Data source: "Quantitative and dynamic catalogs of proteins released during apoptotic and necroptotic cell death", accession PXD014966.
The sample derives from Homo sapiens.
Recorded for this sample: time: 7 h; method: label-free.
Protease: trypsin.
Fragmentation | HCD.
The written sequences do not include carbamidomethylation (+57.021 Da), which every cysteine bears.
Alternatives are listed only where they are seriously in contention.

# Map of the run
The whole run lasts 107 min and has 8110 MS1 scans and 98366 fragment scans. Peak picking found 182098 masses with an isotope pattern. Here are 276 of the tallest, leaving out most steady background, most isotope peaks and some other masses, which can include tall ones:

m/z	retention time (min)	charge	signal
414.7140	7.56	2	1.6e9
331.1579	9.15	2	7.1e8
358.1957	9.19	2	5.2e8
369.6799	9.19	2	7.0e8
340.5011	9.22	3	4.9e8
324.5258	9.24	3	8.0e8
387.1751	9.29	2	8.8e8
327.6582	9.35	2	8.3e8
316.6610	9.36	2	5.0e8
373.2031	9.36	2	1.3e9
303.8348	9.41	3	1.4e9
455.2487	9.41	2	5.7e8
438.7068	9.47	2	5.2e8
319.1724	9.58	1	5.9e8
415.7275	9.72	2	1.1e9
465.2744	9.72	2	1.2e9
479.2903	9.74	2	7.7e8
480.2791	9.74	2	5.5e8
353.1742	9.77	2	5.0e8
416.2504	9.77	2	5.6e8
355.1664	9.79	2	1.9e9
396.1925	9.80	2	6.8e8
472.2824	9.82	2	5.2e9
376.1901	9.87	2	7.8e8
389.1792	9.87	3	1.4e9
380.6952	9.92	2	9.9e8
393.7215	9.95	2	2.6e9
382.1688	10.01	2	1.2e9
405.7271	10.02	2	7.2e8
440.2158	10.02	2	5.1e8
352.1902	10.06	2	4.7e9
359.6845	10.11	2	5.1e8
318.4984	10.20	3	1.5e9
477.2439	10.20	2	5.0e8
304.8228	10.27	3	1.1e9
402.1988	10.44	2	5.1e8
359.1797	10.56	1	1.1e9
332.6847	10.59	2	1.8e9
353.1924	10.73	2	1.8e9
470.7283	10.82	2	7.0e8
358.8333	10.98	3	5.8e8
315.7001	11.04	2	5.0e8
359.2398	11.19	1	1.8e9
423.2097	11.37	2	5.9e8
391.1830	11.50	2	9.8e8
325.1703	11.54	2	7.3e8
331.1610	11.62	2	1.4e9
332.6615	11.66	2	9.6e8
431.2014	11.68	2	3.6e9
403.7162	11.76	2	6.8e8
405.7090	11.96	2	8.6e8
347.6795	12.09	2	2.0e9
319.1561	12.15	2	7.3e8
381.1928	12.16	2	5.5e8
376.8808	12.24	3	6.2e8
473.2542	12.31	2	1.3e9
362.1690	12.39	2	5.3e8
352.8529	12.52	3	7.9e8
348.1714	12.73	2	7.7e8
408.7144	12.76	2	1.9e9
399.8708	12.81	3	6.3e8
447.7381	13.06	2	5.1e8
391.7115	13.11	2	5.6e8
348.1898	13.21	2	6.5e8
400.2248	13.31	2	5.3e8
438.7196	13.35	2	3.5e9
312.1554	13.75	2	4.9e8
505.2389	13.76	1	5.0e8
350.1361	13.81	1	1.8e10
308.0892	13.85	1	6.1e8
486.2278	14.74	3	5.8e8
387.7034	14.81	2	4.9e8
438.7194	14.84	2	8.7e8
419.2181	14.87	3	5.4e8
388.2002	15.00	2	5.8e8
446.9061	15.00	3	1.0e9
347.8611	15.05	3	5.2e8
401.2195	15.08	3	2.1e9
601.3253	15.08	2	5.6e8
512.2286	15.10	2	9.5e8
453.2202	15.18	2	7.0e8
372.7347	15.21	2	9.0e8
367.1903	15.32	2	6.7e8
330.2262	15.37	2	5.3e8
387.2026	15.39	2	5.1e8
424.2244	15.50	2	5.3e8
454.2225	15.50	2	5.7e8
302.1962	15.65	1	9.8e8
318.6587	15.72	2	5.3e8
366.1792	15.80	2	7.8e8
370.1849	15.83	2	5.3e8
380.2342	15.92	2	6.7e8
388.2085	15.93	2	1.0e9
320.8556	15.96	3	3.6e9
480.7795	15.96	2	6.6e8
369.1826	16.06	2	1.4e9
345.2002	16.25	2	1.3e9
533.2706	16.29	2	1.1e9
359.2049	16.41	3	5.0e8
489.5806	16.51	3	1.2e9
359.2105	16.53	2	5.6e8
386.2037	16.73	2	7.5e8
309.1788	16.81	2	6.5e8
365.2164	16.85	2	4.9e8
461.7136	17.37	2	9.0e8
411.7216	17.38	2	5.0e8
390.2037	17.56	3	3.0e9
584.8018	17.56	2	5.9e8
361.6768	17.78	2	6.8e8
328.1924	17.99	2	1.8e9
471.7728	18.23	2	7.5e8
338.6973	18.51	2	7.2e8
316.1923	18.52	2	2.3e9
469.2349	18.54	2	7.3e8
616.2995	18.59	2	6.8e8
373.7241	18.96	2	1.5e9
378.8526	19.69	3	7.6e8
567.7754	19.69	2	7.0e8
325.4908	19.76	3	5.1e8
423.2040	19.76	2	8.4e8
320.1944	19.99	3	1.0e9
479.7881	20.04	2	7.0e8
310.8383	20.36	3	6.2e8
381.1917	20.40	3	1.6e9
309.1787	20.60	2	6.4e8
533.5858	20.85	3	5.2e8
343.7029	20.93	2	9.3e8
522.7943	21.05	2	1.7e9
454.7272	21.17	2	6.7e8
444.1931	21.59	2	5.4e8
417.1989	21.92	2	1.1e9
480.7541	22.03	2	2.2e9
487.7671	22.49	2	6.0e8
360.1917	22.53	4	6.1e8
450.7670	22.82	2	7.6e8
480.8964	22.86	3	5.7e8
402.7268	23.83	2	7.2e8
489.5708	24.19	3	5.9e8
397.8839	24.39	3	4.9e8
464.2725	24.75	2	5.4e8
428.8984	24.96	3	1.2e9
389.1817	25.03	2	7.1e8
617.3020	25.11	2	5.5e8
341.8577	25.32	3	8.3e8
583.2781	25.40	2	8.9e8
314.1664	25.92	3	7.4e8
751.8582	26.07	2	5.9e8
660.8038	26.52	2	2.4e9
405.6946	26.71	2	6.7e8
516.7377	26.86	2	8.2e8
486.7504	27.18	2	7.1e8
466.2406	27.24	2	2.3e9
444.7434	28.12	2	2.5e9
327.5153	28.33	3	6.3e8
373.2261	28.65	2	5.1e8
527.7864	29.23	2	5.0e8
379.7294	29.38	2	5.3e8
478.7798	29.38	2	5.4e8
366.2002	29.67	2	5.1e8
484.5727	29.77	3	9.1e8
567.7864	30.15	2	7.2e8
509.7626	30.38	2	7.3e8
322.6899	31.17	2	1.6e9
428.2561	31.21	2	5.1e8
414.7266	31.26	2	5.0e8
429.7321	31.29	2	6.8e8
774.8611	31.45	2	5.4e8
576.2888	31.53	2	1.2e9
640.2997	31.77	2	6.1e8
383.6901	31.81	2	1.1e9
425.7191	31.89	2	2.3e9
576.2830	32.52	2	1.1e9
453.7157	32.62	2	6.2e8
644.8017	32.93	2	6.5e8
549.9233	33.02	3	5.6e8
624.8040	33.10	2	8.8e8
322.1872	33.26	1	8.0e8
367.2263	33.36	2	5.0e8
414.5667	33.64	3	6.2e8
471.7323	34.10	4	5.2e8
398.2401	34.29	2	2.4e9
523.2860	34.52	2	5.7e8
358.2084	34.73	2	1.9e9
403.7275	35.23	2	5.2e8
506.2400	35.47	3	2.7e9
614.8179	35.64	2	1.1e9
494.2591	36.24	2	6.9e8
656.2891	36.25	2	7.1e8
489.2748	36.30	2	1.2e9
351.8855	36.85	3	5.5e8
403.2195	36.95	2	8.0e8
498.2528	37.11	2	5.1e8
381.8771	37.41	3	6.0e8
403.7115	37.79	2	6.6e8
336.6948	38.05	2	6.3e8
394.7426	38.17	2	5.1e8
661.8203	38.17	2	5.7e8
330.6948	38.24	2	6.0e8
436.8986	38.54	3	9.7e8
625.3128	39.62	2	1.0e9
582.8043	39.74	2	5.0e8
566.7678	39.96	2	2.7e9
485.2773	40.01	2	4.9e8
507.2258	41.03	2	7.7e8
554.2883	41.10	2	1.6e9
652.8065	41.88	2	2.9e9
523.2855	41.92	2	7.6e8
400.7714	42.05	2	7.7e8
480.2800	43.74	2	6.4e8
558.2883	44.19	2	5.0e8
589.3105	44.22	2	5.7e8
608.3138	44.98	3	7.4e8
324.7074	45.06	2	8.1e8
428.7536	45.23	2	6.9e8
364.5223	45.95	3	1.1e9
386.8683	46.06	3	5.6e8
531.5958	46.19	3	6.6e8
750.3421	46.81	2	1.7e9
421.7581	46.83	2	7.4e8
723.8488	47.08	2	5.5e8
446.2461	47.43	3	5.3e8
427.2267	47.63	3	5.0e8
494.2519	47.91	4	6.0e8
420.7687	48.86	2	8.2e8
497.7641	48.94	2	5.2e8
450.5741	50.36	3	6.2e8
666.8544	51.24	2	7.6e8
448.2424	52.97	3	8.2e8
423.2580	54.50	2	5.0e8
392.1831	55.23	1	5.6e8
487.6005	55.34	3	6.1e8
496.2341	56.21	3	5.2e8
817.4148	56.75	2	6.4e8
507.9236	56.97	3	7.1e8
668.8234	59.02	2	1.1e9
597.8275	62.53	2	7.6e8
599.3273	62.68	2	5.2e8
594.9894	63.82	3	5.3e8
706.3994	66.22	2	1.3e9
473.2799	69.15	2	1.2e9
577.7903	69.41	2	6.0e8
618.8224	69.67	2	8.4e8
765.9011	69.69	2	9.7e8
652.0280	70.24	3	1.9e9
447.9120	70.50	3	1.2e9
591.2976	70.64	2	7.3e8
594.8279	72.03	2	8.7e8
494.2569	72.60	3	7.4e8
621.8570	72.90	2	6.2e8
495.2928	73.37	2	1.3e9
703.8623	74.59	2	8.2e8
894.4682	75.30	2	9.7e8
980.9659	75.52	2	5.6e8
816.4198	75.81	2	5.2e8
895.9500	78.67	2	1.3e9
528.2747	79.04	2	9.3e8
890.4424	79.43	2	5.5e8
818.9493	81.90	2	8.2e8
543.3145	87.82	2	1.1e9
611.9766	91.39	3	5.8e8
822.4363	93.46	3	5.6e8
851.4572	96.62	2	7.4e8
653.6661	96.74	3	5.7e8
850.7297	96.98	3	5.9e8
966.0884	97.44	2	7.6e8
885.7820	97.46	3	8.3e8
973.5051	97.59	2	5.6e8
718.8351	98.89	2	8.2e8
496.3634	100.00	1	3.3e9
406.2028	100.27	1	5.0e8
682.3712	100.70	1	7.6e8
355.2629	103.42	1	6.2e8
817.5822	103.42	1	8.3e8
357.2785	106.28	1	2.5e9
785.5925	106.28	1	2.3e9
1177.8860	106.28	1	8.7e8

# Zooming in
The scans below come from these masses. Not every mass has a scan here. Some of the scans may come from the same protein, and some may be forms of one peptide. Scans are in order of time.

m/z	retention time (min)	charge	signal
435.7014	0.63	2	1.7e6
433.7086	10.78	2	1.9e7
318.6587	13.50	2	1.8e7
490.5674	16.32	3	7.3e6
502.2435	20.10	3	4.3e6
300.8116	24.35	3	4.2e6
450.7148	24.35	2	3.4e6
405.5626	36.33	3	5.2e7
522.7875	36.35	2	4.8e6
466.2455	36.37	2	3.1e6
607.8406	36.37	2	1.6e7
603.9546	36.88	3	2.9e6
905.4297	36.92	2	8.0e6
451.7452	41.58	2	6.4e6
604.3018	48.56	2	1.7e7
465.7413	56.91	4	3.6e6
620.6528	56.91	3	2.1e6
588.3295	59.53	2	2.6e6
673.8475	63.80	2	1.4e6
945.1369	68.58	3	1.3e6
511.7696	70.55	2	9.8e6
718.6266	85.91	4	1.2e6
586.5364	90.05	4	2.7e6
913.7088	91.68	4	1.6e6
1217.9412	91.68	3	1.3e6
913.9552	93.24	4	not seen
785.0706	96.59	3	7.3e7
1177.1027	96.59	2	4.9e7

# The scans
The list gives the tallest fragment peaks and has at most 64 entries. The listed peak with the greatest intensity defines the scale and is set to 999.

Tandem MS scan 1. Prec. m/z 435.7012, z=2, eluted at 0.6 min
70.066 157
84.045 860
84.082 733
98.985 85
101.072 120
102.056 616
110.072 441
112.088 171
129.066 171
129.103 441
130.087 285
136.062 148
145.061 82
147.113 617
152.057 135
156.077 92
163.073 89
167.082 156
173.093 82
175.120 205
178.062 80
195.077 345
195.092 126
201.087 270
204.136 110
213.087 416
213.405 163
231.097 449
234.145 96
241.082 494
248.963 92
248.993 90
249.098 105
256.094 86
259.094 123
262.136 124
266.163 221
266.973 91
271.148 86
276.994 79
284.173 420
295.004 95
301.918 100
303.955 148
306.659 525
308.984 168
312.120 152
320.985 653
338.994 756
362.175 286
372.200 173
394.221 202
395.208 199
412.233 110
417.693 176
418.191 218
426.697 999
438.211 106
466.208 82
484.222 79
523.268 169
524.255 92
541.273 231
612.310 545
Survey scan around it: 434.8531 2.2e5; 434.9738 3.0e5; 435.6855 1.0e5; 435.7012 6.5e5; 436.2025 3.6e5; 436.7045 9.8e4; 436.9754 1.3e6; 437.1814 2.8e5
Peak labels: [(147.113, "y1"), (284.173, "y2"), (412.233, "y3"), (541.273, "y4"), (612.310, "y5"), (306.659, "y5(2+)"), (259.094, "b2"), (129.103, "y1-H2O"), (130.087, "y1-NH3"), (266.163, "y2-H2O"), (394.221, "y3-H2O"), (395.208, "y3-NH3"), (523.268, "y4-H2O"), (262.136, "y4-H2O(2+)"), (362.175, "y6-H2O(2+)"), (241.082, "b2-H2O"), (312.120, "b3-H2O"), (102.056, "a1"), (231.097, "a2"), (426.697, "prec-H2O(2+)"), (173.093, "internal EA-CO"), (201.087, "internal EA"), (466.208, "internal AEQH"), (84.045, "immonium E-H2O"), (84.082, "immonium K-NH3"), (101.072, "immonium Q"), (110.072, "immonium H")]
Candidate sequences:
- EEAEQHK (0.99)
From: NF-kappa-B essential modulator (IKBKG, Q9Y6K9)

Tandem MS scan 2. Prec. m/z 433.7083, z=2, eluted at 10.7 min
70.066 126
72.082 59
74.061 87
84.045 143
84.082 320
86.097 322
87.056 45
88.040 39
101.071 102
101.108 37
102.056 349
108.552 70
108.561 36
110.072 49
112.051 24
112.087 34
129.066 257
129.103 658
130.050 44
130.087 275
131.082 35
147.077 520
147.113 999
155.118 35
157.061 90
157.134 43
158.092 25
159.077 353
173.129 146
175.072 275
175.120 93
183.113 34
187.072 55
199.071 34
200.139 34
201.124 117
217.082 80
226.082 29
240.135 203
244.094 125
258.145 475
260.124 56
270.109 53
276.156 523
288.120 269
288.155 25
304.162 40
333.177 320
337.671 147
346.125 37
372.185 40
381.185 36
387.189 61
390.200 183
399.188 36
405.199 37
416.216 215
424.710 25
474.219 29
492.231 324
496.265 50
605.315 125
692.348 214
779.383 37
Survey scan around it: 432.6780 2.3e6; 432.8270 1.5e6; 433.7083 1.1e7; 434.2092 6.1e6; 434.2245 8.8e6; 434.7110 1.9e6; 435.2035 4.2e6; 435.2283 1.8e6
Peak labels: [(147.113, "y1"), (276.156, "y2"), (405.199, "y3"), (492.231, "y4"), (605.315, "y5"), (692.348, "y6"), (779.383, "y7"), (175.072, "b2"), (129.103, "y1-H2O"), (130.087, "y1-NH3"), (258.145, "y2-H2O"), (387.189, "y3-H2O"), (474.219, "y4-H2O"), (337.671, "y6-H2O(2+)"), (381.185, "y7-H2O(2+)"), (157.061, "b2-H2O"), (244.094, "b3-H2O"), (147.077, "a2"), (173.129, "internal SI-CO"), (183.113, "internal SI-H2O"), (199.071, "internal SE-H2O"), (201.124, "internal SI"), (217.082, "internal SE"), (288.155, "internal SSI"), (346.125, "internal SEE"), (84.045, "immonium E-H2O"), (84.082, "immonium K-NH3"), (86.097, "immonium L/I"), (101.108, "immonium K"), (102.056, "immonium E")]
Candidate sequences:
- SSSISEEK (0.99)
From: Apoptotic chromatin condensation inducer in the nucleus (ACIN1, Q9UKV3)

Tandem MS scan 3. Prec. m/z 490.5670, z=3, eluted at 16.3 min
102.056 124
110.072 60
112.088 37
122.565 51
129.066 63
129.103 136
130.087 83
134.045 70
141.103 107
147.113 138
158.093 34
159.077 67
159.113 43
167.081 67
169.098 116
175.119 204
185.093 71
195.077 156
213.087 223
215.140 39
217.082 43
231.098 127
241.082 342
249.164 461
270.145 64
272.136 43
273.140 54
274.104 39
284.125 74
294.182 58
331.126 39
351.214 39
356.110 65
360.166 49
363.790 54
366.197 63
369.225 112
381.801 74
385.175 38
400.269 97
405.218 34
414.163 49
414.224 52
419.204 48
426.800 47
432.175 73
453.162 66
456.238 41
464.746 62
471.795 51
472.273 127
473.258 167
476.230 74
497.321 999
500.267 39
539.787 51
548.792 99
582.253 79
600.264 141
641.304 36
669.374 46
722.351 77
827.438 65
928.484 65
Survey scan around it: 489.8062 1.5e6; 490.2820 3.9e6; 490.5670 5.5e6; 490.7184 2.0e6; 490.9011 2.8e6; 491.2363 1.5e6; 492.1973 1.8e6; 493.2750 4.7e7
Peak labels: [(147.113, "y1"), (400.269, "y3"), (497.321, "y4"), (249.164, "y4(2+)"), (669.374, "y6"), (827.438, "y8"), (414.224, "y8(2+)"), (928.484, "y9"), (464.746, "y9(2+)"), (500.267, "y10(2+)"), (548.792, "y11(2+)"), (366.197, "y11(3+)"), (129.103, "y1-H2O"), (130.087, "y1-NH3"), (405.218, "y8-H2O(2+)"), (456.238, "y9-NH3(2+)"), (539.787, "y11-H2O(2+)"), (241.082, "b2-H2O"), (356.110, "b3-H2O"), (453.162, "b4-H2O"), (102.056, "a1"), (231.098, "a2"), (141.103, "internal PA-CO"), (159.077, "internal TG"), (169.098, "internal PA"), (185.093, "internal DP-CO"), (213.087, "internal DP"), (270.145, "internal PAT"), (274.104, "internal TGD"), (284.125, "internal DPA"), (331.126, "internal GTGD"), (351.214, "internal PPR"), (385.175, "internal DPAT"), (112.088, "immonium R-NH3")]
Candidate sequences:
- EEDPATGTGDPPRK (0.99)
From: Ubiquitin carboxyl-terminal hydrolase 5 (USP5, P45974)

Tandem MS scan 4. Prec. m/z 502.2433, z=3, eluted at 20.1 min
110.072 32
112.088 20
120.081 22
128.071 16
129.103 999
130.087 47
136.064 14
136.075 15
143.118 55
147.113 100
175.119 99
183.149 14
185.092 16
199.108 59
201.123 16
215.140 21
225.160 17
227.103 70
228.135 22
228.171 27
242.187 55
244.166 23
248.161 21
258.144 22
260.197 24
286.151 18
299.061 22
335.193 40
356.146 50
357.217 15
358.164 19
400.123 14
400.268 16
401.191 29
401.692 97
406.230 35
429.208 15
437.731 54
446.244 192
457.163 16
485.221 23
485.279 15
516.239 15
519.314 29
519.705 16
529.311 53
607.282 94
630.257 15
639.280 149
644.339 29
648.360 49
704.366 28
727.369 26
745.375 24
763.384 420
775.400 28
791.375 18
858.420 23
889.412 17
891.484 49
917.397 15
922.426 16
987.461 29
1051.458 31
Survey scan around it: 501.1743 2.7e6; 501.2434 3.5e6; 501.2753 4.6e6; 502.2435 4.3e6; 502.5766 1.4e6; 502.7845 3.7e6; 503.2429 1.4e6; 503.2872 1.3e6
Peak labels: [(147.113, "y1"), (244.166, "y2"), (400.268, "y3"), (529.311, "y4"), (644.339, "y5"), (791.375, "y6"), (1051.458, "y8"), (639.280, "y10(2+)"), (228.171, "b2"), (129.103, "y1-H2O"), (130.087, "y1-NH3"), (858.420, "y7-CH4SO"), (987.461, "y8-CH4SO"), (607.282, "y10-CH4SO(2+)"), (112.088, "immonium R-NH3")]
Candidate sequences:
- VKPEEMM(+15.99)DERPK (0.85)
From: Apoptotic chromatin condensation inducer in the nucleus (ACIN1, Q9UKV3)
Likely co-fragmented peptide: LKDELASTK/2 at m/z 502.78, with b2 242.187, y2 248.161, y3 335.193, b3 357.217, y4 406.230, y5 519.314, y6 648.360, y7 763.384, y8 891.484

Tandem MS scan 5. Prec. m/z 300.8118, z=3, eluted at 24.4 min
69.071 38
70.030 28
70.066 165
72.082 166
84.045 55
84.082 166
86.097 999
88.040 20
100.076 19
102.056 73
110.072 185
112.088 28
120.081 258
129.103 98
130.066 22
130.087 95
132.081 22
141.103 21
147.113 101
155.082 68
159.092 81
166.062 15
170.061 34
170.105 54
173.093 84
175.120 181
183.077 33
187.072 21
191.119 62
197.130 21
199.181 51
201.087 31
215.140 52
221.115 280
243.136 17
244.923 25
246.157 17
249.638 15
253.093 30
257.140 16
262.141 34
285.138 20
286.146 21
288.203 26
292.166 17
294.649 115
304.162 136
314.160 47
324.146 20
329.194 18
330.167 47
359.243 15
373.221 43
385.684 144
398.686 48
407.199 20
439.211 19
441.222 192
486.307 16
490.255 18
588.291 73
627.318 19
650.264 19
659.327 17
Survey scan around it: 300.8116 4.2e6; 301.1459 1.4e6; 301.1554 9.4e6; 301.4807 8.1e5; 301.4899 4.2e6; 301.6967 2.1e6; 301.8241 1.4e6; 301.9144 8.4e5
Peak labels: [(147.113, "y1"), (262.141, "y2"), (490.255, "y4"), (627.318, "y5"), (314.160, "y5(2+)"), (407.199, "y6(2+)"), (129.103, "y1-H2O"), (130.087, "y1-NH3"), (398.686, "y6-NH3(2+)"), (84.082, "immonium K-NH3"), (86.097, "immonium L/I"), (88.040, "immonium D"), (110.072, "immonium H"), (159.092, "immonium W")]
Candidate sequences:
- SWHDIDK (0.99)
From: Protein transport protein Sec23A (SEC23A, Q15436)

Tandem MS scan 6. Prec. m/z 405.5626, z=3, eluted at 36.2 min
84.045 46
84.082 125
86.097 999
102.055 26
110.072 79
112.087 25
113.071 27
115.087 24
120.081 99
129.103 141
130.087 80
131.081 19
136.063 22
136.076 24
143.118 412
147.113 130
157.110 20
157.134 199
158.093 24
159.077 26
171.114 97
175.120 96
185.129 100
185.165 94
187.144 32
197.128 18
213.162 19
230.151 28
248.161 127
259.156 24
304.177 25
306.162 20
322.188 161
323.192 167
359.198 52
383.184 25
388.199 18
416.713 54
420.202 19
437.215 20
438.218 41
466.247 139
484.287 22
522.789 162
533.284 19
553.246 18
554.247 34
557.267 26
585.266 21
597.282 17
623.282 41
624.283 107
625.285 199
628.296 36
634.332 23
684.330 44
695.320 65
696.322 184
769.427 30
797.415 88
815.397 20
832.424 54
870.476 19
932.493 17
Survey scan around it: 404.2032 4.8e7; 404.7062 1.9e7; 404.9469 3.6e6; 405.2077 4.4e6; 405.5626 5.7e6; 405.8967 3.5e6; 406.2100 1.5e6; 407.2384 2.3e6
Peak labels: [(147.113, "y1"), (248.161, "y2"), (359.198, "y6(2+)"), (832.424, "y7"), (416.713, "y7(2+)"), (466.247, "y8(2+)"), (522.789, "y9(2+)"), (171.114, "b2"), (129.103, "y1-H2O"), (130.087, "y1-NH3"), (230.151, "y2-H2O"), (815.397, "y7-NH3"), (143.118, "a2"), (185.165, "internal LV-CO"), (213.162, "internal LV"), (484.287, "internal LVDR"), (84.045, "immonium E-H2O"), (84.082, "immonium K-NH3"), (86.097, "immonium L/I"), (102.055, "immonium E"), (112.087, "immonium R-NH3")]
Candidate sequences:
- GLLVDRPSETK (0.99)
From: Apoptotic chromatin condensation inducer in the nucleus (ACIN1, Q9UKV3)

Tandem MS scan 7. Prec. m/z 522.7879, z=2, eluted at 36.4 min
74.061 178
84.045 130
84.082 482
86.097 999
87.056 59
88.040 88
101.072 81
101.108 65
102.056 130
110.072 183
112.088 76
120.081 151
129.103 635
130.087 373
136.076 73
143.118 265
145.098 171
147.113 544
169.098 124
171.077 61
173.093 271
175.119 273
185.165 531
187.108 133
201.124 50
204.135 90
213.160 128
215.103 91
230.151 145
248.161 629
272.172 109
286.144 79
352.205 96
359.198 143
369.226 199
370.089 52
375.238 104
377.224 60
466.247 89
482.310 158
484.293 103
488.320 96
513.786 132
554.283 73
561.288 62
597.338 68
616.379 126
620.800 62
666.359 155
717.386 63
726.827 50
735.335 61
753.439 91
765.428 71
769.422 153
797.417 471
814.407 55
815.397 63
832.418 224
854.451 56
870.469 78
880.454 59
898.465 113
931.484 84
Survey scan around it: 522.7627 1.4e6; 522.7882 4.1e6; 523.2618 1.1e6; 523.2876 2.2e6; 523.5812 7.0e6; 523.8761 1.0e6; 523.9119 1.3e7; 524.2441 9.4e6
Against scan 6, this peptide measures about 170.10 Da lighter. The two peak together, so the shorter may have broken off the longer in the ion source. Recurring here: scan 6's y1, y2, y6(2+), y7 and y8(2+).
Peak labels: [(147.113, "y1"), (248.161, "y2"), (561.288, "y5"), (717.386, "y6"), (359.198, "y6(2+)"), (832.418, "y7"), (931.484, "y8"), (466.247, "y8(2+)"), (213.160, "b2"), (484.293, "b4"), (797.417, "b7"), (898.465, "b8"), (129.103, "y1-H2O"), (130.087, "y1-NH3"), (230.151, "y2-H2O"), (814.407, "y7-H2O"), (815.397, "y7-NH3"), (880.454, "b8-H2O"), (185.165, "a2"), (769.422, "a7"), (870.469, "a8"), (513.786, "prec-H2O(2+)"), (187.108, "internal VD-CO"), (215.103, "internal VD"), (74.061, "immonium T"), (84.045, "immonium E-H2O"), (84.082, "immonium K-NH3"), (86.097, "immonium L/I"), (88.040, "immonium D"), (101.108, "immonium K"), (102.056, "immonium E"), (112.088, "immonium R-NH3")]
Candidate sequences:
- LVDRPSETK (0.99)
From: Apoptotic chromatin condensation inducer in the nucleus (ACIN1, Q9UKV3)

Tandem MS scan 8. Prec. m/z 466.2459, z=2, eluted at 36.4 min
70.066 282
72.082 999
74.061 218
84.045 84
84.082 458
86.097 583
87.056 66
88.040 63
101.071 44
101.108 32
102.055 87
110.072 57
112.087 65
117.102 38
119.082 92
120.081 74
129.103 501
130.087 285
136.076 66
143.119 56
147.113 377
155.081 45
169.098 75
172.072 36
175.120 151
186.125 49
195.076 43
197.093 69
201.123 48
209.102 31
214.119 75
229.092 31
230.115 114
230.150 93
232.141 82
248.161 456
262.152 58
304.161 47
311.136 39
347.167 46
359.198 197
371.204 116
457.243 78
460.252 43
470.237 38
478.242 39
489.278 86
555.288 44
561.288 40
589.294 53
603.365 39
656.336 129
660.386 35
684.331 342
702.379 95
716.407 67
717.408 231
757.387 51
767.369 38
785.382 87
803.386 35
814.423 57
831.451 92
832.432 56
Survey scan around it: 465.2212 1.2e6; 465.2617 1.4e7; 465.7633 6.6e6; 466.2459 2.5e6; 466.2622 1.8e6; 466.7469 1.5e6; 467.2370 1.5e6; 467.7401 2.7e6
Against scan 7, this peptide measures about 113.08 Da lighter. The two peak together, so the shorter may have broken off the longer in the ion source. The peaks in common include scan 7's y1, y2, y5 and y6(2+). Moved by the same mass: that scan's b4 to 371.204 (b3 here), b7 to 684.331 (b6 here), b8 to 785.382 (b7 here).
Peak labels: [(147.113, "y1"), (248.161, "y2"), (561.288, "y5"), (359.198, "y6(2+)"), (371.204, "b3"), (555.288, "b5"), (684.331, "b6"), (785.382, "b7"), (129.103, "y1-H2O"), (130.087, "y1-NH3"), (230.150, "y2-H2O"), (197.093, "b2-H2O"), (767.369, "b7-H2O"), (656.336, "a6"), (757.387, "a7"), (457.243, "prec-H2O(2+)"), (470.237, "internal RPSE"), (70.066, "immonium P"), (72.082, "immonium V"), (74.061, "immonium T"), (84.045, "immonium E-H2O"), (84.082, "immonium K-NH3"), (88.040, "immonium D"), (101.108, "immonium K"), (102.055, "immonium E"), (112.087, "immonium R-NH3")]
Candidate sequences:
- VDRPSETK (0.99)
From: Apoptotic chromatin condensation inducer in the nucleus (ACIN1, Q9UKV3)

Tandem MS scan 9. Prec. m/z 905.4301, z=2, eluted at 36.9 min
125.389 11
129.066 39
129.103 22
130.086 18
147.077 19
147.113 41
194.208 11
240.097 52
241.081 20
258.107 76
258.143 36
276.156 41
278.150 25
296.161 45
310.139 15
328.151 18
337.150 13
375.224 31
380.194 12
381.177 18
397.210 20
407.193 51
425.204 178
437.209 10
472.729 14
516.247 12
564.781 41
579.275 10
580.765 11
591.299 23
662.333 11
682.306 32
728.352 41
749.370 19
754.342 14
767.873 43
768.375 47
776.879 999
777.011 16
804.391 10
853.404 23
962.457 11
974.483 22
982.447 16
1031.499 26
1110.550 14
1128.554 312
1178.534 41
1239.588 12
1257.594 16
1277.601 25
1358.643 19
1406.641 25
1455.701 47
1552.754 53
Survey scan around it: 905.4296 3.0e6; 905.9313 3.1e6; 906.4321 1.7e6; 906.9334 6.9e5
Peak labels: [(147.113, "y1"), (276.156, "y2"), (375.224, "y3"), (591.299, "y5"), (662.333, "y6"), (749.370, "y7"), (974.483, "y9"), (1031.499, "y10"), (1128.554, "y11"), (564.781, "y11(2+)"), (1257.594, "y12"), (1358.643, "y13"), (1455.701, "y14"), (728.352, "y14(2+)"), (1552.754, "y15"), (776.879, "y15(2+)"), (258.107, "b2"), (682.306, "b6"), (129.103, "y1-H2O"), (130.086, "y1-NH3"), (258.143, "y2-H2O"), (1110.550, "y11-H2O"), (1239.588, "y12-H2O"), (767.873, "y15-H2O(2+)"), (240.097, "b2-H2O"), (241.081, "b2-NH3"), (337.150, "b3-H2O"), (278.150, "internal PPT-H2O"), (296.161, "internal PPT"), (310.139, "internal PTE-H2O"), (328.151, "internal PTE"), (380.194, "internal PGPQ"), (381.177, "internal EPGP"), (425.204, "internal PPTE"), (579.275, "internal PPTEPG"), (768.375, "y15-H2O(2+) M+1")]
Candidate sequences:
- EQPPTEPGPQSASEVEK (0.99)
From: Opioid growth factor receptor (OGFR, Q9NZT2)

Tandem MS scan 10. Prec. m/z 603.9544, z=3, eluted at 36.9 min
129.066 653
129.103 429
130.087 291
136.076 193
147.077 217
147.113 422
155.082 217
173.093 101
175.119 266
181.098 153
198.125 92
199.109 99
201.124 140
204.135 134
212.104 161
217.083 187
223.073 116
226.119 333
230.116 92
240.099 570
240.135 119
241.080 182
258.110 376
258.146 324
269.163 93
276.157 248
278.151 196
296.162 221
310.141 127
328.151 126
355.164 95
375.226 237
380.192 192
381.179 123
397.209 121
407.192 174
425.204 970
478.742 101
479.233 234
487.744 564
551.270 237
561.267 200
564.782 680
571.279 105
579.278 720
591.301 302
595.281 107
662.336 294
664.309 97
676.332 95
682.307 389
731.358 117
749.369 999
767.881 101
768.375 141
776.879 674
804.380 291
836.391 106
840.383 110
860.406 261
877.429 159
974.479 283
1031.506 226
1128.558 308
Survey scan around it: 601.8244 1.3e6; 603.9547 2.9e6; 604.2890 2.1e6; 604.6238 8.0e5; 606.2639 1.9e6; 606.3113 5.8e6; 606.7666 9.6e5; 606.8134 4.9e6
Same neutral mass as scan 9, in a different charge state and at about the same time. The peaks in common include that scan's y5, y6, y7, y9, y10, y11, y11(2+) and y15(2+).
Peak labels: [(147.113, "y1"), (276.157, "y2"), (375.226, "y3"), (591.301, "y5"), (662.336, "y6"), (749.369, "y7"), (877.429, "y8"), (974.479, "y9"), (487.744, "y9(2+)"), (1031.506, "y10"), (1128.558, "y11"), (564.782, "y11(2+)"), (776.879, "y15(2+)"), (258.110, "b2"), (355.164, "b3"), (682.307, "b6"), (836.391, "b8"), (129.103, "y1-H2O"), (130.087, "y1-NH3"), (258.146, "y2-H2O"), (731.358, "y7-H2O"), (860.406, "y8-NH3"), (478.742, "y9-H2O(2+)"), (479.233, "y9-NH3(2+)"), (767.881, "y15-H2O(2+)"), (768.375, "y15-NH3(2+)"), (240.099, "b2-H2O"), (241.080, "b2-NH3"), (230.116, "a2"), (155.082, "internal PG"), (181.098, "internal PT-H2O"), (198.125, "internal QP-CO"), (199.109, "internal PT"), (217.083, "internal SE"), (226.119, "internal QP"), (278.151, "internal PPT-H2O"), (296.162, "internal PPT"), (310.141, "internal PTE-H2O"), (328.151, "internal PTE"), (380.192, "internal PGPQ"), (381.179, "internal EPGP"), (425.204, "internal PPTE"), (579.278, "internal PPTEPG")]
Candidate sequences:
- EQPPTEPGPQSASEVEK (0.99)
From: Opioid growth factor receptor (OGFR, Q9NZT2)

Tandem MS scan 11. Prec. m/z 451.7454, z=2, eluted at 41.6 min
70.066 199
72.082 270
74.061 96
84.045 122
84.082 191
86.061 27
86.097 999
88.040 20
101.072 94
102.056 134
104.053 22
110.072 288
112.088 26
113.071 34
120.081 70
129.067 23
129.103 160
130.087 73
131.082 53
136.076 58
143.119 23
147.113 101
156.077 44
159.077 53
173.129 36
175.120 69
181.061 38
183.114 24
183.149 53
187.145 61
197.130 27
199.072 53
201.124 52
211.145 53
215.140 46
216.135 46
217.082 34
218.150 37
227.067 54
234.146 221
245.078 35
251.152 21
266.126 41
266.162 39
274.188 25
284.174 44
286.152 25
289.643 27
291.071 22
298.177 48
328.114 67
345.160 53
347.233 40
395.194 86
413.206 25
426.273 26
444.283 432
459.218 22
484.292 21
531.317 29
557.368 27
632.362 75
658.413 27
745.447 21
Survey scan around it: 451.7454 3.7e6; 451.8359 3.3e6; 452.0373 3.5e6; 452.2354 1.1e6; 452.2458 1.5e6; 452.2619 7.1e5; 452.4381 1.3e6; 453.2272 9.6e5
Peak labels: [(147.113, "y1"), (234.146, "y2"), (347.233, "y3"), (444.283, "y4"), (557.368, "y5"), (658.413, "y6"), (245.078, "b2"), (129.103, "y1-H2O"), (130.087, "y1-NH3"), (216.135, "y2-H2O"), (426.273, "y4-H2O"), (227.067, "b2-H2O"), (328.114, "b3-H2O"), (102.056, "a1"), (217.082, "a2"), (173.129, "internal LS-CO"), (183.114, "internal LS-H2O"), (183.149, "internal LP-CO"), (187.145, "internal TL-CO"), (197.130, "internal TL-H2O"), (201.124, "internal LS"), (211.145, "internal LP"), (215.140, "internal TL"), (298.177, "internal PLS"), (70.066, "immonium P"), (74.061, "immonium T"), (84.045, "immonium E-H2O"), (84.082, "immonium K-NH3"), (86.097, "immonium L/I"), (88.040, "immonium D")]
Candidate sequences:
- EDTLPLSK (0.99)
From: Serine/threonine-protein phosphatase 4 regulatory subunit 3A (PPP4R3A, Q6IN85)

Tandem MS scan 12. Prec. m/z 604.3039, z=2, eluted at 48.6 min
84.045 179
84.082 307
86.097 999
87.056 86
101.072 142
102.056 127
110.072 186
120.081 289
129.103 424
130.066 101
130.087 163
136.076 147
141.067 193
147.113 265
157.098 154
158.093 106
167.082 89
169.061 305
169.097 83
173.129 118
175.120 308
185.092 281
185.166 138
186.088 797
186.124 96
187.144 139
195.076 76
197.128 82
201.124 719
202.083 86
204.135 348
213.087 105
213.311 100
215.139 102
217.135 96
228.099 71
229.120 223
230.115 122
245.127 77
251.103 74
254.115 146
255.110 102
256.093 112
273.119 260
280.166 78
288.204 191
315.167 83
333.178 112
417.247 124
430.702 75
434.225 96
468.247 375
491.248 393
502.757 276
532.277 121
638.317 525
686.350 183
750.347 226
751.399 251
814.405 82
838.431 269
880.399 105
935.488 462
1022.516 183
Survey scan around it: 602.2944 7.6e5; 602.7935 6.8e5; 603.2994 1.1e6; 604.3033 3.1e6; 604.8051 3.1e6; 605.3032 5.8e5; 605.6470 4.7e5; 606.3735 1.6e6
Peak labels: [(147.113, "y1"), (204.135, "y2"), (333.178, "y3"), (434.225, "y4"), (491.248, "y5"), (638.317, "y6"), (751.399, "y7"), (838.431, "y8"), (935.488, "y9"), (468.247, "y9(2+)"), (1022.516, "y10"), (186.088, "b2"), (273.119, "b3"), (129.103, "y1-H2O"), (130.087, "y1-NH3"), (186.124, "y2-H2O"), (315.167, "y3-H2O"), (502.757, "y10-H2O(2+)"), (169.061, "b2-NH3"), (255.110, "b3-H2O"), (256.093, "b3-NH3"), (158.093, "a2"), (245.127, "a3"), (157.098, "internal SP-CO"), (167.082, "internal SP-H2O"), (173.129, "internal SL-CO"), (185.092, "internal SP"), (201.124, "internal SL"), (202.083, "internal NS"), (84.045, "immonium E-H2O"), (84.082, "immonium K-NH3"), (86.097, "immonium L/I"), (87.056, "immonium N"), (102.056, "immonium E"), (120.081, "immonium F")]
Candidate sequences:
- ANSPSLFGTEGK (0.99)
From: SH3 domain-containing kinase-binding protein 1 (SH3KBP1, Q96B97)

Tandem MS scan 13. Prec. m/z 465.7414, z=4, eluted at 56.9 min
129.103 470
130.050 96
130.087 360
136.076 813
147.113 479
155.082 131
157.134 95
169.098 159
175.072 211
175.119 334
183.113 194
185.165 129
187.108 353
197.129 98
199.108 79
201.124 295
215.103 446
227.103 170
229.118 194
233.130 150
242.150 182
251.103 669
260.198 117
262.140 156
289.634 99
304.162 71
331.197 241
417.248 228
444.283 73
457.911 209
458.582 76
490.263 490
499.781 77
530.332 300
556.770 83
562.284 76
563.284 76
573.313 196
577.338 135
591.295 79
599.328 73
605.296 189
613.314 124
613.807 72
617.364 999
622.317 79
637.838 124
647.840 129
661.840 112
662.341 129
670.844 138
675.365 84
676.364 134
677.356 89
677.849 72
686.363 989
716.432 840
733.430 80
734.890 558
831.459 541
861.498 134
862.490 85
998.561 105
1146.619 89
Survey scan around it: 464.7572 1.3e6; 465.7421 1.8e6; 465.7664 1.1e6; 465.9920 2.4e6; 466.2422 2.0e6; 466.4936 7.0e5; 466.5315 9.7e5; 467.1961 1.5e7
Peak labels: [(147.113, "y1"), (260.198, "y2"), (577.338, "y5"), (733.430, "y6"), (861.498, "y7"), (998.561, "y8"), (499.781, "y8(2+)"), (573.313, "y9(2+)"), (637.838, "y10(2+)"), (686.363, "y11(2+)"), (457.911, "y11(3+)"), (734.890, "y12(2+)"), (490.263, "y12(3+)"), (229.118, "b2"), (129.103, "y1-H2O"), (130.087, "y1-NH3"), (677.356, "y11-H2O(2+)"), (677.849, "y11-NH3(2+)"), (201.124, "a2"), (136.076, "immonium Y")]
Candidate sequences:
- IDYPPEFHQRPGYLK (0.99)
From: YTH domain-containing protein 1 (YTHDC1, Q96MU7)

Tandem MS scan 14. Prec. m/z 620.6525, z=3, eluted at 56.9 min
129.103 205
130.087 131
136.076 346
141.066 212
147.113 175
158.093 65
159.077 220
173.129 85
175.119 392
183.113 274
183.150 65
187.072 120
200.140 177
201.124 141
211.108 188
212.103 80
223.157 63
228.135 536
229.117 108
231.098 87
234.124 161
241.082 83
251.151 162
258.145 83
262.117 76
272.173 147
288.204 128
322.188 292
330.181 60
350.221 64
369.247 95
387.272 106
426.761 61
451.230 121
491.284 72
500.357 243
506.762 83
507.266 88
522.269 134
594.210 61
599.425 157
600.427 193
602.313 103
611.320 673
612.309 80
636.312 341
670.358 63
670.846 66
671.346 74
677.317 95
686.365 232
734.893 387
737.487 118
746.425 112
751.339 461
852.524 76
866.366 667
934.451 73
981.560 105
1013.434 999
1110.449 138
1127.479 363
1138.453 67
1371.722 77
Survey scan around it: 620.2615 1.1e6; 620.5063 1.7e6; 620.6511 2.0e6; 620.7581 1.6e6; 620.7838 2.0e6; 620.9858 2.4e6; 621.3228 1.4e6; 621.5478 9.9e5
Same neutral mass as scan 13, in a different charge state and at about the same time. Shared peaks include that scan's b2, y1, y11(2+) and y12(2+).
Peak labels: [(147.113, "y1"), (1371.722, "y11"), (686.365, "y11(2+)"), (734.893, "y12(2+)"), (229.117, "b2"), (129.103, "y1-H2O"), (130.087, "y1-NH3"), (211.108, "b2-H2O"), (201.124, "a2"), (136.076, "immonium Y")]
Candidate sequences:
- IDYPPEFHQRPGYLK (0.90)
From: YTH domain-containing protein 1 (YTHDC1, Q96MU7)

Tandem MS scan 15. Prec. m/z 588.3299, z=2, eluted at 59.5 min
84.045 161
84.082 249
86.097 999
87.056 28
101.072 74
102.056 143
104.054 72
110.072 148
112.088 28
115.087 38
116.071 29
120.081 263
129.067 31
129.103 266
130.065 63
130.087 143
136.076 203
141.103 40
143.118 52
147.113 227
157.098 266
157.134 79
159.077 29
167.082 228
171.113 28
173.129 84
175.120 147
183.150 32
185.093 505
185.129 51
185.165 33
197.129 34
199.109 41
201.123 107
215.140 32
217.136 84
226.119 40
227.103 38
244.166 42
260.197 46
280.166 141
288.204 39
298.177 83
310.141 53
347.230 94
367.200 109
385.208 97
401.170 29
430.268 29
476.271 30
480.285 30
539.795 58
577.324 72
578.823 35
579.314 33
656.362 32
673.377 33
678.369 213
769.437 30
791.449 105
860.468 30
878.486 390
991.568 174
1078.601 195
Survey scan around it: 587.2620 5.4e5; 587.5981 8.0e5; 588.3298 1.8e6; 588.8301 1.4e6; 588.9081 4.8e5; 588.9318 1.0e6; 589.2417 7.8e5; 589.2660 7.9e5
Peak labels: [(147.113, "y1"), (260.197, "y2"), (347.230, "y3"), (476.271, "y4"), (577.324, "y5"), (678.369, "y6"), (791.449, "y7"), (878.486, "y8"), (991.568, "y9"), (1078.601, "y10"), (185.093, "b2"), (298.177, "b3"), (385.208, "b4"), (129.103, "y1-H2O"), (130.087, "y1-NH3"), (860.468, "y8-H2O"), (167.082, "b2-H2O"), (280.166, "b3-H2O"), (367.200, "b4-H2O"), (480.285, "b5-H2O"), (157.098, "a2"), (173.129, "internal SI-CO"), (197.129, "internal IT-H2O"), (201.123, "internal SI"), (215.140, "internal IT"), (84.045, "immonium E-H2O"), (84.082, "immonium K-NH3"), (86.097, "immonium L/I"), (102.056, "immonium E")]
Candidate sequences:
- PSISITTESLK (0.99)
From: Apoptotic chromatin condensation inducer in the nucleus (ACIN1, Q9UKV3)

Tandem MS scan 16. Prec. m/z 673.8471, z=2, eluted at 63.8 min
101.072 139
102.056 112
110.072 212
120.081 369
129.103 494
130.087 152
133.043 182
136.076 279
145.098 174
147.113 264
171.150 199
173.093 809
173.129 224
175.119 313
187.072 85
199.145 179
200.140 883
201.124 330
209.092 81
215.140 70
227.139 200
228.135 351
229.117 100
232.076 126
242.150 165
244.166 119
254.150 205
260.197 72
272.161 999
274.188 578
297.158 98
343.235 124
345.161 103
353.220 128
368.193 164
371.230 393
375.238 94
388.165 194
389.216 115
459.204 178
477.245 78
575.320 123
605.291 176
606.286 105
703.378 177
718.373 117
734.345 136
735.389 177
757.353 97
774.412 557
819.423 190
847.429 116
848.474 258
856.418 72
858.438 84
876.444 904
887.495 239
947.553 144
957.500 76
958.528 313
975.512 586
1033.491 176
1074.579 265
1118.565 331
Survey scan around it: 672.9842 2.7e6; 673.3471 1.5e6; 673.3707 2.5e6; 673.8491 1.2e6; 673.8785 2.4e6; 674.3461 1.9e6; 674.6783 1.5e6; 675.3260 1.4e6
Peak labels: [(175.119, "y1"), (477.245, "y4"), (606.286, "y5"), (734.345, "y6"), (847.429, "y7"), (1033.491, "y9"), (201.124, "b2"), (371.230, "b4"), (957.500, "b9"), (353.220, "b4-H2O"), (173.129, "a2"), (343.235, "a4"), (101.072, "immonium Q"), (102.056, "immonium E")]
Candidate sequences:
- SLLGELQESQSR (0.90)
From: NF-kappa-B essential modulator (IKBKG, Q9Y6K9)

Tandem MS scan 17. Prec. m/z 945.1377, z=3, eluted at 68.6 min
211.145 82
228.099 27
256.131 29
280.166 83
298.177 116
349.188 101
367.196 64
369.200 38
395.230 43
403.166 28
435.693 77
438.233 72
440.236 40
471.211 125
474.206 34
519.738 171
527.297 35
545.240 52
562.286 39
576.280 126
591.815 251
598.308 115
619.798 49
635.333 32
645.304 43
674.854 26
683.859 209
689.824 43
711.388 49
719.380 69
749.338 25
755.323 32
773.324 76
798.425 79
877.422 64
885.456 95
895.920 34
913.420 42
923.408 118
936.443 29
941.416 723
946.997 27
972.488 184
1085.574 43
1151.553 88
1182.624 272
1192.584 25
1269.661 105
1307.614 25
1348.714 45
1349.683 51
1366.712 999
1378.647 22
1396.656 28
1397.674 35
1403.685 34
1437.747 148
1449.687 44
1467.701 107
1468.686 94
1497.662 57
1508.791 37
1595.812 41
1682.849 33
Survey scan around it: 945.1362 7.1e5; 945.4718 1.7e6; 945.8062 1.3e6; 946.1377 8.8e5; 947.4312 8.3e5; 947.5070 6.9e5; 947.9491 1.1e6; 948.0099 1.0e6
Peak labels: [(369.200, "y3"), (440.236, "y4"), (598.308, "y6"), (711.388, "y7"), (798.425, "y8"), (885.456, "y9"), (972.488, "y10"), (1085.574, "y11"), (1182.624, "y12"), (591.815, "y12(2+)"), (1269.661, "y13"), (635.333, "y13(2+)"), (1366.712, "y14"), (683.859, "y14(2+)"), (1437.747, "y15"), (719.380, "y15(2+)"), (1508.791, "y16"), (1595.812, "y17"), (1682.849, "y18"), (946.997, "y20(2+)"), (256.131, "b3"), (403.166, "b4"), (474.206, "b5"), (545.240, "b6"), (773.324, "b10"), (941.416, "b12"), (1151.553, "b14"), (1396.656, "b17"), (1467.701, "b18"), (1349.683, "y14-NH3"), (674.854, "y14-H2O(2+)"), (755.323, "b10-H2O"), (877.422, "b12-CH4SO"), (923.408, "b12-H2O"), (1307.614, "b16-H2O"), (1378.647, "b17-H2O"), (1449.687, "b18-H2O"), (913.420, "a12"), (211.145, "internal PL"), (280.166, "internal PLS-H2O"), (298.177, "internal PLS"), (395.230, "internal PSPL")]
Candidate sequences:
- PGTM(+15.99)AAGGGGPAPLSSAAPSPLSSSLGTAGHR (0.99)
From: SH3 domain-containing kinase-binding protein 1 (SH3KBP1, Q96B97)

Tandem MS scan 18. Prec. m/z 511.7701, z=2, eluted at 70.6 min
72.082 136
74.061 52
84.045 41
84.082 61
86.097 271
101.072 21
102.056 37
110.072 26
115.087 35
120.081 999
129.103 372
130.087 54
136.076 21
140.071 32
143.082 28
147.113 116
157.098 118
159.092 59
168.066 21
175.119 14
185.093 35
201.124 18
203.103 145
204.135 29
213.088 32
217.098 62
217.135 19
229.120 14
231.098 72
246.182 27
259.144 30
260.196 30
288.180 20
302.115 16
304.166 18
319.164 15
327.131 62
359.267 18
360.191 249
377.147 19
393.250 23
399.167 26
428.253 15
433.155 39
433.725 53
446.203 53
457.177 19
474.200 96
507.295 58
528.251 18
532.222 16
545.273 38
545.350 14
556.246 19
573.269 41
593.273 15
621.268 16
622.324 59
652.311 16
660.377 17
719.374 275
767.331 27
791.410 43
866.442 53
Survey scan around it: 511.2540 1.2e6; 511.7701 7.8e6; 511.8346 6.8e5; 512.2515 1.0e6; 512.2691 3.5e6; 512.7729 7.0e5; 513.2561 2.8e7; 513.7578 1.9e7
Peak labels: [(147.113, "y1"), (246.182, "y2"), (393.250, "y3"), (507.295, "y4"), (622.324, "y5"), (719.374, "y6"), (360.191, "y6(2+)"), (866.442, "y7"), (433.725, "y7(2+)"), (157.098, "b2"), (304.166, "b3"), (130.087, "y1-NH3"), (129.103, "a2"), (185.093, "internal PD-CO"), (213.088, "internal PD"), (327.131, "internal PDN"), (377.147, "internal DNF"), (474.200, "internal FPDN"), (573.269, "internal PDNFV"), (72.082, "immonium V"), (84.082, "immonium K-NH3"), (120.081, "immonium F")]
Candidate sequences:
- GVFPDNFVK (0.99)
From: SH3 domain-containing kinase-binding protein 1 (SH3KBP1, Q96B97)

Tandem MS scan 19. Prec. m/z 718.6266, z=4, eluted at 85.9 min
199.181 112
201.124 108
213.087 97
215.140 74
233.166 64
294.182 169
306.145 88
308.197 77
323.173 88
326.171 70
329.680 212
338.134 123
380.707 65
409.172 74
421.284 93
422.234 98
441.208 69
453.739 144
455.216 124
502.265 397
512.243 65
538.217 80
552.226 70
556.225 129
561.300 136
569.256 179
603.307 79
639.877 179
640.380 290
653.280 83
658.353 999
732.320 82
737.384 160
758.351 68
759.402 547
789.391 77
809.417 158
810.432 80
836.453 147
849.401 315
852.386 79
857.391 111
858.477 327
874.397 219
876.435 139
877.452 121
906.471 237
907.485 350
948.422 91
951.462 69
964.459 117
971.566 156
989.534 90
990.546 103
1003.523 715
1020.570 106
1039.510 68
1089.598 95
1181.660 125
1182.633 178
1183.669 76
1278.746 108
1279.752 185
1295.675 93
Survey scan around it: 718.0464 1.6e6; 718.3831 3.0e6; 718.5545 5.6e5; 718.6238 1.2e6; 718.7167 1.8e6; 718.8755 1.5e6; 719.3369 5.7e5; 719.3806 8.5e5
Peak labels: [(809.417, "y7"), (906.471, "y8"), (453.739, "y8(2+)"), (1003.523, "y9"), (502.265, "y9(2+)"), (556.225, "b5"), (653.280, "b6"), (849.401, "b8"), (338.134, "b3-H2O"), (409.172, "b4-H2O"), (538.217, "b5-H2O"), (732.320, "b7-H2O"), (294.182, "internal PPV"), (308.197, "internal LPP"), (323.173, "internal PPQ")]
Candidate sequences:
- EPEAEPPVPPQVSVEVALPPPAEHEVK (0.60)
From: Apoptotic chromatin condensation inducer in the nucleus (ACIN1, Q9UKV3), if the peptide is right
Likely co-fragmented peptide: AAYPDLENPPLLVTPSQQAK/3 at m/z 718.05, with b3 306.145, y5 561.300, y6 658.353, y7 759.402, b8 874.397, y12 1278.746

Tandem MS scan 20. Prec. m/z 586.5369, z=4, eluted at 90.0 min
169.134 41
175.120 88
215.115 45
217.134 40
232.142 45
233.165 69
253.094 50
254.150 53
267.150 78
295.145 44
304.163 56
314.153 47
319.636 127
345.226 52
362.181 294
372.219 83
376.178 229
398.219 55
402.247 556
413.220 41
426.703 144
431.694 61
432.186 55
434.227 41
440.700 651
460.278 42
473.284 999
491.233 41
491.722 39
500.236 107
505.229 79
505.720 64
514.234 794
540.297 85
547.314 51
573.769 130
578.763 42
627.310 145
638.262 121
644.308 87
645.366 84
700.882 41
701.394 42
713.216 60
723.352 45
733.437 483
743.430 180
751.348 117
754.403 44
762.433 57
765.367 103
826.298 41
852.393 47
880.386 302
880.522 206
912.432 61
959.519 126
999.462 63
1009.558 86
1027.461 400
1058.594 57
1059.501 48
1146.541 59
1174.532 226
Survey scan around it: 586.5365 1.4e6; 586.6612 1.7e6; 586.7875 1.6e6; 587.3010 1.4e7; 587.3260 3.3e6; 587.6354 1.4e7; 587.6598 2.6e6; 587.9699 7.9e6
Peak labels: [(175.120, "y1"), (232.142, "y2"), (345.226, "y3"), (473.284, "y4"), (540.297, "y9(2+)"), (645.366, "y11(2+)"), (215.115, "y2-NH3")]
Candidate sequences:
- DDMEELASYPLDQHLIQLGR (0.90)
From: Collagen alpha-5(VI) chain (COL6A5, A8TX70)
Likely co-fragmented peptide: DHRDNLEFFLAGIGR/3 at m/z 587.30, with b2 253.094, y4 402.247, b5 638.262, y7 733.437, b6 751.348, b8 1027.461, b9 1174.532

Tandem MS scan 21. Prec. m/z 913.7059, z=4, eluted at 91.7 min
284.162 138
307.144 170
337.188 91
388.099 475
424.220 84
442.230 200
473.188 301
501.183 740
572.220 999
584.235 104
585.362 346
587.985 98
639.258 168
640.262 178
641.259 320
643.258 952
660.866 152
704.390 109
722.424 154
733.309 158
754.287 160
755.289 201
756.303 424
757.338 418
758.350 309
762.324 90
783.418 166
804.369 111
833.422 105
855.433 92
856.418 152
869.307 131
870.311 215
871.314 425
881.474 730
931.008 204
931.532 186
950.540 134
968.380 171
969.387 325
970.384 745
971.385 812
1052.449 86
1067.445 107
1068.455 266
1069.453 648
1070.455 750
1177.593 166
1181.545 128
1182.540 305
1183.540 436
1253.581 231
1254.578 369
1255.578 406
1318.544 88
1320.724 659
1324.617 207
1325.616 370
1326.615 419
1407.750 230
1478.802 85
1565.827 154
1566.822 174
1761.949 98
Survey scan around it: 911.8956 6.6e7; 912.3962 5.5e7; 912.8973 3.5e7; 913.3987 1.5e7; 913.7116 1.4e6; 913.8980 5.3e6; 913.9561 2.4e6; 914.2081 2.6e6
Peak labels: [(585.362, "y5"), (722.424, "y6"), (950.540, "y8"), (1320.724, "y12"), (660.866, "y12(2+)"), (1407.750, "y13"), (704.390, "y13(2+)"), (1478.802, "y14"), (1565.827, "y15"), (783.418, "y15(2+)"), (1761.949, "y17"), (881.474, "y17(2+)"), (587.985, "y17(3+)"), (931.008, "y18(2+)"), (1318.544, "b14"), (971.385, "b11-NH3"), (284.162, "internal PVS"), (442.230, "internal PVSAS"), (1566.822, "y15 M+1")]
Candidate sequences:
- GAGFNQNNGAGSENFGLGVVPVSASPSSVEVHPVLEK (0.90)
From: YTH domain-containing family protein 3 (YTHDF3, Q7Z739)

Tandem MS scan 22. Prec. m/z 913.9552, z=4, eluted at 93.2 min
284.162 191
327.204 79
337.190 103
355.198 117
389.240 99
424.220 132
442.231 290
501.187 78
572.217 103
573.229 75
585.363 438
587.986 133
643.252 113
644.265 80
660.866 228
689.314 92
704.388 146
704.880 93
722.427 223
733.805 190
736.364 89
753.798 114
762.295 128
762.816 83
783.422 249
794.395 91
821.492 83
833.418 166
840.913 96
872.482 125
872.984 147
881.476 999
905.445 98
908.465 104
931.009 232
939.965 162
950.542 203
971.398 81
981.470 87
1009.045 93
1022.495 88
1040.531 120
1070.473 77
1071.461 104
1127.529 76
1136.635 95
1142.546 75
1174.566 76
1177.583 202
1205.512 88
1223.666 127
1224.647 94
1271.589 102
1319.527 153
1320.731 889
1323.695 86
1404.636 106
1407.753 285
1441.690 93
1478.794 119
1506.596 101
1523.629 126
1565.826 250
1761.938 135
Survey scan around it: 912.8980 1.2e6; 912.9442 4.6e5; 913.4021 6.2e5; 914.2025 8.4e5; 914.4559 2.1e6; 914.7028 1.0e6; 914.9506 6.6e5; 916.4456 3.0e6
Relative to scan 21, this peptide measures about 1.00 Da heavier. The peaks in common include that scan's y13(2+), y14, y15, y15(2+), y17, y17(2+), y17(3+) and y18(2+). Shifted by that mass: that scan's b14 to 1319.527.
Peak labels: [(389.240, "y3"), (585.363, "y5"), (722.427, "y6"), (821.492, "y7"), (950.542, "y8"), (1136.635, "y10"), (1223.666, "y11"), (1320.731, "y12"), (660.866, "y12(2+)"), (1407.753, "y13"), (704.388, "y13(2+)"), (1478.794, "y14"), (1565.826, "y15"), (783.422, "y15(2+)"), (1761.938, "y17"), (881.476, "y17(2+)"), (587.986, "y17(3+)"), (931.009, "y18(2+)"), (1009.045, "y20(2+)"), (1224.647, "y24(2+)"), (689.314, "b7"), (1319.527, "b14"), (1523.629, "b16"), (872.482, "y17-H2O(2+)"), (1323.695, "y26-H2O(2+)"), (971.398, "b11-H2O"), (1506.596, "b16-NH3"), (284.162, "internal PVS"), (327.204, "internal GLGV"), (355.198, "internal PVSA"), (442.231, "internal PVSAS"), (872.984, "y17-H2O(2+) M+1")]
Candidate sequences:
- GAGFNQNN(+0.98)GAGSENFGLGVVPVSASPSSVEVHPVLEK (0.70)
- GAGFNQN(+0.98)NGAGSENFGLGVVPVSASPSSVEVHPVLEK (0.05)
- GAGFN(+0.98)QNNGAGSENFGLGVVPVSASPSSVEVHPVLEK (0.05)
- GAGFNQNNGAGSEN(+0.98)FGLGVVPVSASPSSVEVHPVLEK (0.05)
Localization is not certain.
From: YTH domain-containing family protein 3 (YTHDF3, Q7Z739)

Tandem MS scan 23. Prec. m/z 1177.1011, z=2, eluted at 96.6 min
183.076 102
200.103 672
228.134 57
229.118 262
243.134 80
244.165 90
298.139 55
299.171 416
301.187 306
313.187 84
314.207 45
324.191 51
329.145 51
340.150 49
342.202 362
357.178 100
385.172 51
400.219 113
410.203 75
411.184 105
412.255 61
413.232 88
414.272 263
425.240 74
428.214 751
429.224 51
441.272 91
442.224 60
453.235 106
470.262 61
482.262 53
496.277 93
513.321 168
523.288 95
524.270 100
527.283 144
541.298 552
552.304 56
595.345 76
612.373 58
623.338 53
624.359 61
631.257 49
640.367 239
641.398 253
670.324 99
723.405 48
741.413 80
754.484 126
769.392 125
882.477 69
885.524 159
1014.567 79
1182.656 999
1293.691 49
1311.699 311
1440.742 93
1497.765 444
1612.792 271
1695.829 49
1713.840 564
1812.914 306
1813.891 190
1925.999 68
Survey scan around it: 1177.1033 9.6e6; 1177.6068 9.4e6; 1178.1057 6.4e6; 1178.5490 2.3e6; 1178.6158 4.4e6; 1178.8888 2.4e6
Peak labels: [(244.165, "y2"), (301.187, "y3"), (414.272, "y4"), (641.398, "y6"), (754.484, "y7"), (885.524, "y8"), (1014.567, "y9"), (1182.656, "y11"), (1311.699, "y12"), (1440.742, "y13"), (1497.765, "y14"), (1612.792, "y15"), (1713.840, "y16"), (1812.914, "y17"), (1925.999, "y18"), (200.103, "b2"), (299.171, "b3"), (428.214, "b4"), (541.298, "b5"), (640.367, "b6"), (741.413, "b7"), (1293.691, "y12-H2O"), (1695.829, "y16-H2O"), (183.076, "b2-NH3"), (410.203, "b4-H2O"), (411.184, "b4-NH3"), (523.288, "b5-H2O"), (524.270, "b5-NH3"), (623.338, "b6-NH3"), (723.405, "b7-H2O"), (400.219, "a4"), (612.373, "a6"), (228.134, "internal QV"), (229.118, "internal VE"), (243.134, "internal EI"), (298.139, "internal EPA"), (314.207, "internal IVT"), (324.191, "internal VEI-H2O"), (342.202, "internal VEI"), (357.178, "internal QVE"), (441.272, "internal VEIV"), (470.262, "internal QVEI"), (670.324, "internal PAEMIQ")]
Candidate sequences:
- AQVEIVTDGEEPAEMIQVLGPK (0.90)
From: Macrophage-capping protein (CAPG, P40121)

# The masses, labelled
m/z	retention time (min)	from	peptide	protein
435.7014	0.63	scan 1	EEAEQHK	IKBKG
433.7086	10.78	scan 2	SSSISEEK	ACIN1
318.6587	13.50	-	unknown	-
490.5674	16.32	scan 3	EEDPATGTGDPPRK	USP5
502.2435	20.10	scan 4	VKPEEMM(+15.99)DERPK	ACIN1
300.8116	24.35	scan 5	SWHDIDK	SEC23A
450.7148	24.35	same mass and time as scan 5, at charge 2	SWHDIDK	SEC23A
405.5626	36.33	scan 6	GLLVDRPSETK	ACIN1
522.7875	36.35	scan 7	LVDRPSETK	ACIN1
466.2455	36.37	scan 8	VDRPSETK	ACIN1
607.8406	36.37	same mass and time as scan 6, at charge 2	GLLVDRPSETK	ACIN1
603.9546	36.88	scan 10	EQPPTEPGPQSASEVEK	OGFR
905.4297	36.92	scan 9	EQPPTEPGPQSASEVEK	OGFR
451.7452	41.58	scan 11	EDTLPLSK	PPP4R3A
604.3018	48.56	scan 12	ANSPSLFGTEGK	SH3KBP1
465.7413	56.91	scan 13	IDYPPEFHQRPGYLK	YTHDC1
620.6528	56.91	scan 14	IDYPPEFHQRPGYLK	YTHDC1
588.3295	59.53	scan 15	PSISITTESLK	ACIN1
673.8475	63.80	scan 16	SLLGELQESQSR	IKBKG
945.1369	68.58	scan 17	PGTM(+15.99)AAGGGGPAPLSSAAPSPLSSSLGTAGHR	SH3KBP1
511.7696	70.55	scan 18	GVFPDNFVK	SH3KBP1
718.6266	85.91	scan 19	EPEAEPPVPPQVSVEVALPPPAEHEVK (uncertain)	ACIN1, if the peptide is right
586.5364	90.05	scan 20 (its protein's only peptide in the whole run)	DDMEELASYPLDQHLIQLGR	COL6A5 (rests on one peptide)
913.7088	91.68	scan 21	GAGFNQNNGAGSENFGLGVVPVSASPSSVEVHPVLEK	YTHDF3
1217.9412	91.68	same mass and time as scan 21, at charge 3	GAGFNQNNGAGSENFGLGVVPVSASPSSVEVHPVLEK	YTHDF3
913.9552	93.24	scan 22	GAGFNQNN(+0.98)GAGSENFGLGVVPVSASPSSVEVHPVLEK (site uncertain)	YTHDF3
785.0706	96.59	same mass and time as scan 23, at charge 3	AQVEIVTDGEEPAEMIQVLGPK	CAPG
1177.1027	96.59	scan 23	AQVEIVTDGEEPAEMIQVLGPK	CAPG

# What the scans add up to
- Scans 1 and 16: 2 peptides of NF-kappa-B essential modulator (IKBKG, Q9Y6K9). These scans cover residues 148-159 and 286-292 of its 419 residues.
- Scans 2, 4, 6, 7, 8 and 15: 6 peptides of Apoptotic chromatin condensation inducer in the nucleus (ACIN1, Q9UKV3). These scans cover residues 206-213, 314-325, 862-872 and 1097-1107 of its 1341 residues. Scan 19 may belong here too.
- Scans 12, 17 and 18: 3 peptides of SH3 domain-containing kinase-binding protein 1 (SH3KBP1, Q96B97). These scans cover residues 316-324 and 553-596 of its 665 residues.